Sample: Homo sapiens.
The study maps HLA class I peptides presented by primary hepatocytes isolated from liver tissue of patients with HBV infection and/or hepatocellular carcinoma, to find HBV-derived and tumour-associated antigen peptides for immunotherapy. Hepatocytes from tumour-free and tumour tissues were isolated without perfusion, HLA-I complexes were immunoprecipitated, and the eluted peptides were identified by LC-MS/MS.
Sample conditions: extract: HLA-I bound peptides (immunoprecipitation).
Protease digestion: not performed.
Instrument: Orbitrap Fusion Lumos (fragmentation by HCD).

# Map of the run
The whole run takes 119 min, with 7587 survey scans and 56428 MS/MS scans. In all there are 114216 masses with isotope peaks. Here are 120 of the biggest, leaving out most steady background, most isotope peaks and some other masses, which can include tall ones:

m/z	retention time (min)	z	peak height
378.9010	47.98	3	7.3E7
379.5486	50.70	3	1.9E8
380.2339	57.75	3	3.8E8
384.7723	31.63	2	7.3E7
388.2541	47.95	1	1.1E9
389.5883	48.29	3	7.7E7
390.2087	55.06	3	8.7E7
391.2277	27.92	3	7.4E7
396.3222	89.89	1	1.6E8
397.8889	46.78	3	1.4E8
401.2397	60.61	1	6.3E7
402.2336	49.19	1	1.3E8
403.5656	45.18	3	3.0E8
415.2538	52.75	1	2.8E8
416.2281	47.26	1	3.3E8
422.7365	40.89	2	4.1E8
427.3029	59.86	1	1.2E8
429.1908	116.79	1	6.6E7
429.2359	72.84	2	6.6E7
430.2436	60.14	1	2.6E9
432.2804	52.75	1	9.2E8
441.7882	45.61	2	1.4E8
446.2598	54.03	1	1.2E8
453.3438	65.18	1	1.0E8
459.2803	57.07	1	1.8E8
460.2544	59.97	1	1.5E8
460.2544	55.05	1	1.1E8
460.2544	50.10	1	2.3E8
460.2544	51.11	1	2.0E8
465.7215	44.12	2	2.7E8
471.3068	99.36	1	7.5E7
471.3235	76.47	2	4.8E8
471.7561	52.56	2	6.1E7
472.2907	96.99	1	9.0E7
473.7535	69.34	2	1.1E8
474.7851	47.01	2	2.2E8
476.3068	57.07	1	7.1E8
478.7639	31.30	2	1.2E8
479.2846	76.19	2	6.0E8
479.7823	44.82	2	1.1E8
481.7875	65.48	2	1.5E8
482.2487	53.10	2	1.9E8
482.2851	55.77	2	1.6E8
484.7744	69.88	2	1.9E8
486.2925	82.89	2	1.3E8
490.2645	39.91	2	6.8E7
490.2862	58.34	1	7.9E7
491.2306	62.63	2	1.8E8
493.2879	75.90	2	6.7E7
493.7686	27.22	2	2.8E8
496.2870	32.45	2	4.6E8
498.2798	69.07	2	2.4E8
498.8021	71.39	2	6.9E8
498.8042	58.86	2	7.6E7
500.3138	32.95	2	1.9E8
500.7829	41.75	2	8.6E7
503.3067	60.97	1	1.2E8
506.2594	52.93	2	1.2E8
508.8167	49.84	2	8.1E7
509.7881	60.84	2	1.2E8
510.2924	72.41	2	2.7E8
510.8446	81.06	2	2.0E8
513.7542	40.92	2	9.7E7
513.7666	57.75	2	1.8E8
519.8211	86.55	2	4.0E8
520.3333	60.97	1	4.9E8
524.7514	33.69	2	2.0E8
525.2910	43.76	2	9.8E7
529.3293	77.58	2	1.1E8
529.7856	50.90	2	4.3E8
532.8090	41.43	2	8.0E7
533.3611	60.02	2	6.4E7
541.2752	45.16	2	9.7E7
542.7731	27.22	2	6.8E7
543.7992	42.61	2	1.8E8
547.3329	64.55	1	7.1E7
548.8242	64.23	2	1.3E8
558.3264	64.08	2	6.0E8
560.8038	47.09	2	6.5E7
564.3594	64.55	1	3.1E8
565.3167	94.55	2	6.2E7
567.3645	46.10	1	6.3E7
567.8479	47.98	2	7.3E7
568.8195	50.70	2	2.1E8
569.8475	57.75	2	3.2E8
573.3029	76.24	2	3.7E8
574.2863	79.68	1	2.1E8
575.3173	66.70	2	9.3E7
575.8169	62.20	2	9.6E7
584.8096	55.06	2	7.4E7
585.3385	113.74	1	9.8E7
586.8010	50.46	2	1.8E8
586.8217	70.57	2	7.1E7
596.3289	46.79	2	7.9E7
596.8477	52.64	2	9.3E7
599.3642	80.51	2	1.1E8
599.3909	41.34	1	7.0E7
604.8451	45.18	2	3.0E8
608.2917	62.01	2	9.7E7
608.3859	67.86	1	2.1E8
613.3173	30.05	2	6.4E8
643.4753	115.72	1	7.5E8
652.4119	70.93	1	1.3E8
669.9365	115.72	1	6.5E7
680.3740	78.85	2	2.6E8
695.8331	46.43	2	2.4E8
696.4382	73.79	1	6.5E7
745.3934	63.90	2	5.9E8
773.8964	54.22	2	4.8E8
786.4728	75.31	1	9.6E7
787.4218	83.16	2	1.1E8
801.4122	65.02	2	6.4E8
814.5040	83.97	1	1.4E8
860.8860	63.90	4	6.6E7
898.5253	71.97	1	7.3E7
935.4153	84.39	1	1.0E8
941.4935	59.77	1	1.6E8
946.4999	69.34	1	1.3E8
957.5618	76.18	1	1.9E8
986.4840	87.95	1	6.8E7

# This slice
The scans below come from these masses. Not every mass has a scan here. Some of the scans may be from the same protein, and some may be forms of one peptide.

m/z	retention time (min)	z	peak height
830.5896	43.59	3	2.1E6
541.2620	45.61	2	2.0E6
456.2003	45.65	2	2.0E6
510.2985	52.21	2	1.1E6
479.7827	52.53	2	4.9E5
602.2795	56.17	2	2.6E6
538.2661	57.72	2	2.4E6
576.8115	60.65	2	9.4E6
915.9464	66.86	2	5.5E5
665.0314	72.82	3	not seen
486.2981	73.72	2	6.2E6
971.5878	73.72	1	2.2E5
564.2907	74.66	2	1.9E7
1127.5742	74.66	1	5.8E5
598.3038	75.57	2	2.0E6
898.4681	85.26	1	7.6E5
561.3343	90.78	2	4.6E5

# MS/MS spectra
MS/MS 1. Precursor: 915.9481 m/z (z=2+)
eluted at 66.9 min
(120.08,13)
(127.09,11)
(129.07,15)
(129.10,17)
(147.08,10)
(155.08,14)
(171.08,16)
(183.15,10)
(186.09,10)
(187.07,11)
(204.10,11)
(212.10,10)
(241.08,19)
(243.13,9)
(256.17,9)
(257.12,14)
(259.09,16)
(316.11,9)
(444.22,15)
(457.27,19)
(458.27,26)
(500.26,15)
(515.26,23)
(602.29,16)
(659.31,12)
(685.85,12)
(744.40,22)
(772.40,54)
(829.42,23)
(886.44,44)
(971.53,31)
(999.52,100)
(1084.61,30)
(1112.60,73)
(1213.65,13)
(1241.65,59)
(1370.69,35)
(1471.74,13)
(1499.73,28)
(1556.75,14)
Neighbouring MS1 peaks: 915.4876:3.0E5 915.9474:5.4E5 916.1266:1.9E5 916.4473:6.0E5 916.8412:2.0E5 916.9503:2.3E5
Peptide call: RESAASGLGGLLEEEGAGAG
Confidence in the match: very strong
Fragment assignments: 129.07 [y2-H2O]; 147.08 [y2]; 186.09 [y3-H2O]; 187.07 [int EG]; 204.10 [y3]; 241.08 [int EE-H2O]; 243.13 [int LE]; 257.12 [y4-H2O]; 259.09 [int EE]; 316.11 [int EEG]; 444.22 [b4]; 500.26 [b11 2+]; 515.26 [b5]; 602.29 [b6]; 659.31 [b7]; 685.85 [b14 2+]; 744.40 [a8]; 772.40 [b8]; 829.42 [b9]; 886.44 [b10]; 971.53 [a11]; 999.52 [b11]; 1084.61 [a12]; 1112.60 [b12]; 1213.65 [a13]; 1241.65 [b13]; 1370.69 [b14]; 1471.74 [a15]; 1499.73 [b15]; 1556.75 [b16]

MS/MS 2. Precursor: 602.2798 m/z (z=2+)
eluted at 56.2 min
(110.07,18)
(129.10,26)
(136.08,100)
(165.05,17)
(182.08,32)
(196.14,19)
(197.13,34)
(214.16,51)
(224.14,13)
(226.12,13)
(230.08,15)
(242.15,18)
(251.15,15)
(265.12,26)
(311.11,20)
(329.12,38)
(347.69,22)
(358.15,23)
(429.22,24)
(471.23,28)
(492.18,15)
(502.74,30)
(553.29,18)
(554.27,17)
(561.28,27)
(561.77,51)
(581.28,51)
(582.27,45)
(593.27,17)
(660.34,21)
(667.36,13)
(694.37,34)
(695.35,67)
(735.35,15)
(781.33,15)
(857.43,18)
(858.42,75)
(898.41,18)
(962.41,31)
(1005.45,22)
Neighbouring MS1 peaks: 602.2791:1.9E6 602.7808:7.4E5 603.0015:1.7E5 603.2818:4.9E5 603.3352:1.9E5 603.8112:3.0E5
Peptide call: QLYGHIYM[+15.9949]Y
Confidence in the match: very strong
Fragment assignments: 110.07 [Imm-H]; 136.08 [Imm-Y]; 182.08 [y1]; 214.16 [a2]; 224.14 [b2-H2O]; 242.15 [b2]; 251.15 [int HI]; 265.12 [y2-CH4SO]; 311.11 [y2-H2O]; 329.12 [y2]; 347.69 [b6-H2O 2+]; 358.15 [int YGH]; 429.22 [b7-H2O 2+]; 471.23 [int LYGH]; 492.18 [y3]; 502.74 [b8-H2O 2+]; 581.28 [b5-H2O]; 582.27 [b5-NH3]; 593.27 [prec-H2O 2+]; 694.37 [b6-H2O]; 695.35 [b6-NH3]; 735.35 [y6-CH4SO]; 857.43 [b7-H2O]; 858.42 [b7-NH3]; 898.41 [y7-CH4SO]; 962.41 [y7]; 1005.45 [b8-NH3]

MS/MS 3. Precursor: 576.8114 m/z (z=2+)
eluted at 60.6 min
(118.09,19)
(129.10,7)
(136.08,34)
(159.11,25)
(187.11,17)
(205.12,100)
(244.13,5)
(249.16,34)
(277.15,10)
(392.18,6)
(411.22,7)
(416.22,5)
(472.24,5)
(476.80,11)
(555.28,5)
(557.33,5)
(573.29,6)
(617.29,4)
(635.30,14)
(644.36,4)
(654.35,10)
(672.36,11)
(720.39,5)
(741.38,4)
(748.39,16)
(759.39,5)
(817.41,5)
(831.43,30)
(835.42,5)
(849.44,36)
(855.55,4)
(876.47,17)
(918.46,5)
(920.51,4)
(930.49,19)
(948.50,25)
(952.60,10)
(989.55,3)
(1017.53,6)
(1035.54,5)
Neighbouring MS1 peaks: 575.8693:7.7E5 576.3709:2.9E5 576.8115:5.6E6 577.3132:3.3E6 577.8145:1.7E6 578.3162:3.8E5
Peptide call: KVDELSLYSV
Confidence in the match: moderate
Alternatives: KVDELSYLSV [very weak]
Two adjacent residues could be the other way round.
Fragment assignments, assuming the first: 118.09 [y1]; 136.08 [Imm-Y]; 187.11 [y2-H2O]; 205.12 [y2]; 249.16 [int LY-CO]; 277.15 [int LY]; 472.24 [b4]; 644.36 [a6]; 654.35 [b6-H2O]; 672.36 [b6]; 920.51 [a8]; 930.49 [b8-H2O]; 948.50 [b8]; 1017.53 [b9-H2O]; 1035.54 [b9]

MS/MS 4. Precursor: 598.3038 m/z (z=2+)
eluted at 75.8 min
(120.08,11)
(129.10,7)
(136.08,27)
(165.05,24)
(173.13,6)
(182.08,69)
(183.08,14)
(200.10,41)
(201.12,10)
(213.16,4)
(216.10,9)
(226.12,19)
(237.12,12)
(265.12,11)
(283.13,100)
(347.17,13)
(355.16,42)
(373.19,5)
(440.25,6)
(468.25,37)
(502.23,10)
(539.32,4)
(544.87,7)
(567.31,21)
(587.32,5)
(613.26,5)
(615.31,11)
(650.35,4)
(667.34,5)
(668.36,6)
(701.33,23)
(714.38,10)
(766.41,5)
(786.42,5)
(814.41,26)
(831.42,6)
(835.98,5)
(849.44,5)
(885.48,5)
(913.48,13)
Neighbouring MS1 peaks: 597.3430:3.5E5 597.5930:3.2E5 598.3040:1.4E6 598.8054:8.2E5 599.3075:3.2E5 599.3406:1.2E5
Peptide call: AQFPQELVTY
Confidence in the match: very strong
Fragment assignments: 120.08 [Imm-F]; 136.08 [Imm-Y]; 173.13 [int VT-CO]; 182.08 [y1]; 183.08 [b2-NH3]; 200.10 [b2]; 201.12 [int VT]; 213.16 [int LV]; 226.12 [int PQ]; 265.12 [y2-H2O]; 283.13 [y2]; 347.17 [b3]; 355.16 [int PQE]; 373.19 [int QFP]; 468.25 [int PQEL]; 502.23 [int FPQE]; 567.31 [int PQELV]; 668.36 [int PQELVT]; 701.33 [b6]; 786.42 [a7]; 814.41 [b7]; 831.42 [y7-H2O]; 849.44 [y7]; 885.48 [a8]; 913.48 [b8]

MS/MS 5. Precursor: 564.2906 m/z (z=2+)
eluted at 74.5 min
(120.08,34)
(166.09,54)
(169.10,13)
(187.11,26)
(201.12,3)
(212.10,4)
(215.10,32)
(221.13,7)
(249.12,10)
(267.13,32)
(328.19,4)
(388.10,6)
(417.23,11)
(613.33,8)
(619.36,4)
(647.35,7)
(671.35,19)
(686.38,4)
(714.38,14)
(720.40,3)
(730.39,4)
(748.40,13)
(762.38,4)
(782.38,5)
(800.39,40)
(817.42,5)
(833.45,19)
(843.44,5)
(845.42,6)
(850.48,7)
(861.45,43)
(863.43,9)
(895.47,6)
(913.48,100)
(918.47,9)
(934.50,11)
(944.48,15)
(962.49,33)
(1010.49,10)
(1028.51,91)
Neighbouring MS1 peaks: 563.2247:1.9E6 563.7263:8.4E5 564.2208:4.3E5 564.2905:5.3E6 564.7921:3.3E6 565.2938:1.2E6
Peptide call: VDLERTFTF
Confidence in the match: very strong
Fragment assignments: 120.08 [Imm-F]; 166.09 [y1]; 187.11 [a2]; 215.10 [b2]; 249.12 [y2-H2O]; 267.13 [y2]; 328.19 [b3]; 613.33 [b5]; 671.35 [y5]; 686.38 [a6]; 714.38 [b6]; 782.38 [y6-H2O]; 800.39 [y6]; 833.45 [a7]; 843.44 [b7-H2O]; 861.45 [b7]; 895.47 [y7-H2O]; 913.48 [y7]; 934.50 [a8]; 944.48 [b8-H2O]; 962.49 [b8]; 1010.49 [y8-H2O]; 1028.51 [y8]

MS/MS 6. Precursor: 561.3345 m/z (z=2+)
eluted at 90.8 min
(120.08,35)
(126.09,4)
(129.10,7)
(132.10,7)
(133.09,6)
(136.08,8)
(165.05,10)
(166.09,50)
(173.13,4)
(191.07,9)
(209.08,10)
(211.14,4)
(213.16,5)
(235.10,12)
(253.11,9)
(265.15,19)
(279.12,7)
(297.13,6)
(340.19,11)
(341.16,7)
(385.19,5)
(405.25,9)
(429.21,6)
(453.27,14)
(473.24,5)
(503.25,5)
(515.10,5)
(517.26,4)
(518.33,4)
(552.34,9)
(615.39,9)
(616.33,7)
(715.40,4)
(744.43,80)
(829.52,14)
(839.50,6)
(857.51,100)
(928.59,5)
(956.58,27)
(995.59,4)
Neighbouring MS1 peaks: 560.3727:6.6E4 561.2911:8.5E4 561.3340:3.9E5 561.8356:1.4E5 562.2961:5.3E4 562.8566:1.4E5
Peptide call: KLYPLEIVF
Confidence in the match: very strong
Fragment assignments: 120.08 [Imm-F]; 136.08 [Imm-Y]; 166.09 [y1]; 211.14 [int PL]; 213.16 [int IV]; 265.15 [y2]; 340.19 [int PLE]; 405.25 [b3]; 453.27 [int PLEI]; 503.25 [int YPLE]; 552.34 [int PLEIV]; 615.39 [b5]; 744.43 [b6]; 829.52 [a7]; 839.50 [b7-H2O]; 857.51 [b7]; 928.59 [a8]; 956.58 [b8]

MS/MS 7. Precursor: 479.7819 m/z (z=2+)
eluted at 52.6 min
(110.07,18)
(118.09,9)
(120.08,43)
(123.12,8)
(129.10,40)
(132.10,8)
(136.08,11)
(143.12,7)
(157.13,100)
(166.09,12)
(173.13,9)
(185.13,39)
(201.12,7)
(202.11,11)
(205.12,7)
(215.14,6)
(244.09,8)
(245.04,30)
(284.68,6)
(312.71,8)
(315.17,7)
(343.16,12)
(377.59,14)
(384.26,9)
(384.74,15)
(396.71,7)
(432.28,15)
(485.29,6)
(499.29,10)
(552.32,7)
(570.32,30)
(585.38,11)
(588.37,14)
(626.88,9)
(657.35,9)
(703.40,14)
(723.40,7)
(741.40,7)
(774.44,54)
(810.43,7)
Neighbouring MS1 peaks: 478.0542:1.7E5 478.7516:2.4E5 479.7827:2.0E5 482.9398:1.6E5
Peptide call: AIADGVKVSV
Confidence in the match: very strong
Fragment assignments: 118.09 [y1]; 157.13 [a2]; 185.13 [b2]; 205.12 [y2]; 244.09 [int ADG]; 343.16 [int ADGV]; 384.26 [int GVKV]; 432.28 [y4]; 588.37 [y6]; 703.40 [y7]; 774.44 [y8]

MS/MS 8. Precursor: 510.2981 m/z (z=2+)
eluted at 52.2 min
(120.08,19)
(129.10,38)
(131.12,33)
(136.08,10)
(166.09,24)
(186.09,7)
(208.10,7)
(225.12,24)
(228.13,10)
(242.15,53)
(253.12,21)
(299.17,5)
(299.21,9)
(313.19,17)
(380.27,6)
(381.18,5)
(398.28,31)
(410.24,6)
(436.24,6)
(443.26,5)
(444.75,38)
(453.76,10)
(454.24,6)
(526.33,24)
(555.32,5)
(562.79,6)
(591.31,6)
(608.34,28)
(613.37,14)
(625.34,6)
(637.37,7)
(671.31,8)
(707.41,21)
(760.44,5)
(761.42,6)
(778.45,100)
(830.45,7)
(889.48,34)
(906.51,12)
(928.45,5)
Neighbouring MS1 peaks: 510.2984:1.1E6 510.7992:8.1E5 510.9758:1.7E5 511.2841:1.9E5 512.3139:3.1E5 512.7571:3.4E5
Peptide call: IQAVKVQSF
Confidence in the match: very strong
Fragment assignments: 120.08 [Imm-F]; 166.09 [y1]; 225.12 [b2-NH3]; 228.13 [int VQ]; 242.15 [b2]; 253.12 [y2]; 299.17 [int QAV]; 299.21 [int AVK]; 313.19 [b3]; 381.18 [y3]; 398.28 [int AVKV]; 443.26 [int KVQS]; 444.75 [y8-H2O 2+]; 453.76 [y8 2+]; 591.31 [y5-NH3]; 608.34 [y5]; 707.41 [y6]; 760.44 [y7-H2O]; 761.42 [y7-NH3]; 778.45 [y7]; 889.48 [y8-NH3]; 906.51 [y8]

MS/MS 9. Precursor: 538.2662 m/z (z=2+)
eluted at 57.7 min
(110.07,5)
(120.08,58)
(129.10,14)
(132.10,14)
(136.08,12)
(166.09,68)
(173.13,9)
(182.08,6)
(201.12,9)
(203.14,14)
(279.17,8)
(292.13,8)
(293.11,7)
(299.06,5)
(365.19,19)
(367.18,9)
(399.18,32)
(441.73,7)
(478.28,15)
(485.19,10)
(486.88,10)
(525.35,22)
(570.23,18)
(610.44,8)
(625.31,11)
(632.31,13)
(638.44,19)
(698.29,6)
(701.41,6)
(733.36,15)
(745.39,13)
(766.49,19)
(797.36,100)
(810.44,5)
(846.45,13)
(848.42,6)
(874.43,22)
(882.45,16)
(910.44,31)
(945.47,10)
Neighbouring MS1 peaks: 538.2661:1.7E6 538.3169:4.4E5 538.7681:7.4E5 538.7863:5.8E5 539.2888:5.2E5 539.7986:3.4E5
Peptide call: VQHIM[+15.9949]GDIF
Confidence in the match: very strong
Fragment assignments: 110.07 [Imm-H]; 120.08 [Imm-F]; 166.09 [y1]; 279.17 [y2]; 365.19 [b3]; 399.18 [b7 2+]; 478.28 [b4]; 625.31 [b5]; 733.36 [b7-CH4SO]; 797.36 [b7]; 846.45 [b8-CH4SO]; 882.45 [a8]; 910.44 [b8]

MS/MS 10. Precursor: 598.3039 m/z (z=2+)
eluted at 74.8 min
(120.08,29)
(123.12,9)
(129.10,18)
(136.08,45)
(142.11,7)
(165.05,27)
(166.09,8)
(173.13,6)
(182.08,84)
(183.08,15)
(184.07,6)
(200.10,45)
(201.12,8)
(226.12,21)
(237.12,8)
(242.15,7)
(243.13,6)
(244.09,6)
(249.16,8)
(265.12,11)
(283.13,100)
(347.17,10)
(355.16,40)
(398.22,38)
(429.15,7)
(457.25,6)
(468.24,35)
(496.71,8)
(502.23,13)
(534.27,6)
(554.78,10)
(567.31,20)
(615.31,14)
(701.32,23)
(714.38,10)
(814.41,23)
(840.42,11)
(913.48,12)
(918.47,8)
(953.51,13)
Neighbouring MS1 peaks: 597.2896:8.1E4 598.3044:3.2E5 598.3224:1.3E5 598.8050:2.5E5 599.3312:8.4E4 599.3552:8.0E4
Same precursor as scan 4. Recurring here: scan 4's b2, b3, b6, b7, b8, y1 and y2.
Peptide call: AQFPQELVTY
Confidence in the match: very strong
Fragment assignments: 120.08 [Imm-F]; 136.08 [Imm-Y]; 173.13 [int VT-CO]; 182.08 [y1]; 183.08 [b2-NH3]; 200.10 [b2]; 201.12 [int VT]; 226.12 [int PQ]; 243.13 [int EL]; 265.12 [y2-H2O]; 283.13 [y2]; 347.17 [b3]; 355.16 [int PQE]; 468.24 [int PQEL]; 502.23 [int FPQE]; 567.31 [int PQELV]; 701.32 [b6]; 814.41 [b7]; 913.48 [b8]

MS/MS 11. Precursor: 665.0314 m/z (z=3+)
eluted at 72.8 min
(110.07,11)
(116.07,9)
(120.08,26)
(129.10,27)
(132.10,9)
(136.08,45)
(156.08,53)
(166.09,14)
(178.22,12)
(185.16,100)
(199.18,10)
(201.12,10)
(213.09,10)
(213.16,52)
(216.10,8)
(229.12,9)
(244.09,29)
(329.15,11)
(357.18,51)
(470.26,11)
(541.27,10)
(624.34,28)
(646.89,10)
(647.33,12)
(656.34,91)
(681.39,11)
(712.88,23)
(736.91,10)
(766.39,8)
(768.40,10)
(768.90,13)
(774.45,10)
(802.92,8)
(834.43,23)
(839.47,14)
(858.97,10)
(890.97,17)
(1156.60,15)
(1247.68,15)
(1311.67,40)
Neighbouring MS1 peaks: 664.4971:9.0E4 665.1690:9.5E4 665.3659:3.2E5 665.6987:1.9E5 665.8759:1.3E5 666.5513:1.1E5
Peptide call: VIIDQLPDLM[+15.9949]GLKATNVH
Confidence in the match: strong
Fragment assignments: 110.07 [Imm-H]; 156.08 [y1]; 185.16 [a2]; 201.12 [int ID-CO]; 213.09 [int PD]; 213.16 [b2]; 216.10 [int TN]; 229.12 [int ID]; 244.09 [int DQ]; 357.18 [int IDQ]; 470.26 [int IIDQ]; 541.27 [y5]; 624.34 [y12-CH4SO 2+]; 647.33 [y12-H2O 2+]; 656.34 [y12 2+]; 712.88 [y13 2+]; 768.40 [y14-NH3 2+]; 768.90 [y14-NH3 2+ isotope]; 834.43 [y15 2+]; 839.47 [y8]; 858.97 [y16-CH4SO 2+]; 890.97 [y16 2+]; 1247.68 [y12-CH4SO]; 1311.67 [y12]

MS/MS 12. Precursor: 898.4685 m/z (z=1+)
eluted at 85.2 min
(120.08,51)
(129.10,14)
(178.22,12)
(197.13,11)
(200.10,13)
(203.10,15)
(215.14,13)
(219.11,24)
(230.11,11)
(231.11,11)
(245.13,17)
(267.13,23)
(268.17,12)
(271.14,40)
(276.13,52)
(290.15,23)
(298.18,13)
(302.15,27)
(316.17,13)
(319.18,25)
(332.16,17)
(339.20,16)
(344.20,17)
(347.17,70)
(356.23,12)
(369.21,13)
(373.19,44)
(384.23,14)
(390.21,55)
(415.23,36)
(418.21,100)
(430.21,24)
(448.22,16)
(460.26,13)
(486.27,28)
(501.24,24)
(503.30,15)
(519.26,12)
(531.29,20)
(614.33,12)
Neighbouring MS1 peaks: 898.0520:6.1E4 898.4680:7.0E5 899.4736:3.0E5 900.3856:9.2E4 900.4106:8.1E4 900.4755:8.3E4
Peptide call: GAFAALTTF
Confidence in the match: very strong
Fragment assignments: 120.08 [Imm-F]; 267.13 [y2]; 276.13 [b3]; 290.15 [int AFA]; 319.18 [a4]; 347.17 [b4]; 390.21 [a5]; 418.21 [b5]; 503.30 [a6]; 531.29 [b6]; 614.33 [b7-H2O]

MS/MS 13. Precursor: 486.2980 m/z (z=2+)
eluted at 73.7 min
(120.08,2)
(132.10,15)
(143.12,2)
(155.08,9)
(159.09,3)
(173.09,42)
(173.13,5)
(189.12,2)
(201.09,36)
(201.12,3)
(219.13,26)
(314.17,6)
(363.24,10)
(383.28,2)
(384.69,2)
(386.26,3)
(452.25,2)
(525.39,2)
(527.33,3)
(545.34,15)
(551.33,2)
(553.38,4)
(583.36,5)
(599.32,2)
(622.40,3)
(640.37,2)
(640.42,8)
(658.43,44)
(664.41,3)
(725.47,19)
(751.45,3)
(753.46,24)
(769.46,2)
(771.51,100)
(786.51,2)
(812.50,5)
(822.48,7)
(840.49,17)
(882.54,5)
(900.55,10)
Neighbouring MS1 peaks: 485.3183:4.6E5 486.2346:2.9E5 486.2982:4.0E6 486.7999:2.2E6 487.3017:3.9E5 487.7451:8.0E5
Peptide call: AELLRGLSL
Confidence in the match: very strong
Fragment assignments: 132.10 [y1]; 173.09 [a2]; 201.09 [b2]; 201.12 [y2-H2O]; 219.13 [y2]; 314.17 [b3]; 383.28 [int LLR]; 386.26 [y7 2+]; 527.33 [y5-H2O]; 545.34 [y5]; 583.36 [b5]; 658.43 [y6]; 725.47 [a7]; 753.46 [b7]; 771.51 [y7]; 812.50 [a8]; 822.48 [b8-H2O]; 840.49 [b8]; 882.54 [y8-H2O]; 900.55 [y8]

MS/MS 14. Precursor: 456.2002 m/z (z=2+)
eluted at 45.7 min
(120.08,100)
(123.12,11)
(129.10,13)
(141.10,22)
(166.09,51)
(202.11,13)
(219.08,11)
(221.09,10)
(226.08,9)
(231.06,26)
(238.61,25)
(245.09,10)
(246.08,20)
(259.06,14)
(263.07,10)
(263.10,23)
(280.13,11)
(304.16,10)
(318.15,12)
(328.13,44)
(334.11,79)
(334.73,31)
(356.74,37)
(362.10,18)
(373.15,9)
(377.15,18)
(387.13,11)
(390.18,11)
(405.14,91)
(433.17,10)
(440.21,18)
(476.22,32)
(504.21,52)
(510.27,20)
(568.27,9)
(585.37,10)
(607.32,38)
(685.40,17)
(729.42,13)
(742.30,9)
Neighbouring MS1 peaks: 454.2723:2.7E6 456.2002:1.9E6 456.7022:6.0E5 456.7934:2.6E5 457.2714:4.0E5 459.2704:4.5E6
Peptide call: ADM[+15.9949]AVQNF
Confidence in the match: very strong
Fragment assignments: 120.08 [Imm-F]; 166.09 [y1]; 219.08 [int M[+15.9949]A]; 263.07 [int DM[+15.9949]]; 263.10 [y2-NH3]; 280.13 [y2]; 318.15 [int M[+15.9949]AV]; 334.11 [b3]; 377.15 [a4]; 387.13 [b4-H2O]; 390.18 [y3-H2O]; 405.14 [b4]; 433.17 [int DM[+15.9949]AV]; 440.21 [b5-CH4SO]; 476.22 [a5]; 504.21 [b5]; 568.27 [b6-CH4SO]

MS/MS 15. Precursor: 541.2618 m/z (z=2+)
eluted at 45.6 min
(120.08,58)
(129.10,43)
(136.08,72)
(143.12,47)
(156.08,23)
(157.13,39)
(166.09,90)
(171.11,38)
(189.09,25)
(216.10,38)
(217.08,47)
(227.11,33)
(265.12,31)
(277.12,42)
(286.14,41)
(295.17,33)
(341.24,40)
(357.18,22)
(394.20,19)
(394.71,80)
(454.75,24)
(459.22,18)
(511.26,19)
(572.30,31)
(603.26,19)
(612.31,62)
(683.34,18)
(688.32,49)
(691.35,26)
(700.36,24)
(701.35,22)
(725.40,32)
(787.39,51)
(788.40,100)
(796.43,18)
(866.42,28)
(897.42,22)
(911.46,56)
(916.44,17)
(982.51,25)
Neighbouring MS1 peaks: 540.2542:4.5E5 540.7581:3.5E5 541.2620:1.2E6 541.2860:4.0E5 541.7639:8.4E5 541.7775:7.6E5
Peptide call: SQKDLQSEF
Confidence in the match: very strong
Fragment assignments: 120.08 [Imm-F]; 166.09 [y1]; 216.10 [b2]; 277.12 [y2-H2O]; 357.18 [int DLQ]; 394.20 [b7 2+]; 459.22 [b4]; 572.30 [b5]; 683.34 [b6-NH3]; 700.36 [b6]; 787.39 [b7]; 866.42 [y7]; 916.44 [b8]

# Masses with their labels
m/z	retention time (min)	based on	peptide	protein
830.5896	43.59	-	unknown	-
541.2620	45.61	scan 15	SQKDLQSEF	TNKS1BP1
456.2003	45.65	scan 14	ADM[+15.9949]AVQNF	UROC1
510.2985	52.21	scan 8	IQAVKVQSF	VPS35
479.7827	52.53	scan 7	AIADGVKVSV	UROC1
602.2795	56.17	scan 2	QLYGHIYM[+15.9949]Y	UROC1
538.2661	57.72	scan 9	VQHIM[+15.9949]GDIF	UROC1
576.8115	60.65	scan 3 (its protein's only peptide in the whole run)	KVDELSLYSV (uncertain)	APOO, if the peptide is right (rests on one peptide)
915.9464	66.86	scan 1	RESAASGLGGLLEEEGAGAG	TNKS1BP1
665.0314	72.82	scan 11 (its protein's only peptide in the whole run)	VIIDQLPDLM[+15.9949]GLKATNVH	LRP6 (rests on one peptide)
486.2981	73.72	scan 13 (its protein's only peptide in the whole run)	AELLRGLSL	FBXL5 (rests on one peptide)
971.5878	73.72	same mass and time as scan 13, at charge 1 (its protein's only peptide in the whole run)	AELLRGLSL	FBXL5 (rests on one peptide)
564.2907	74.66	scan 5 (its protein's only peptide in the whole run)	VDLERTFTF	GMPR (rests on one peptide)
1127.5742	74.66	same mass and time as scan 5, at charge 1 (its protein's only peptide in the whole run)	VDLERTFTF	GMPR (rests on one peptide)
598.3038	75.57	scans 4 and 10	AQFPQELVTY	UROC1
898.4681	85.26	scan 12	GAFAALTTF	ACSL1
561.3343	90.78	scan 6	KLYPLEIVF	EXOSC3

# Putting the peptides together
- Scans 1 and 15: 2 peptides of 182 kDa tankyrase-1-binding protein (TNKS1BP1, Q9C0C2). These scans cover residues 724-732 and 1471-1490 of its 1729 residues.
- Scans 2, 4, 7, 9, 10 and 14: 5 peptides of Urocanate hydratase (UROC1, Q96N76). These scans cover residues 69-77, 116-125, 434-442, 475-484 and 569-576 of its 676 residues.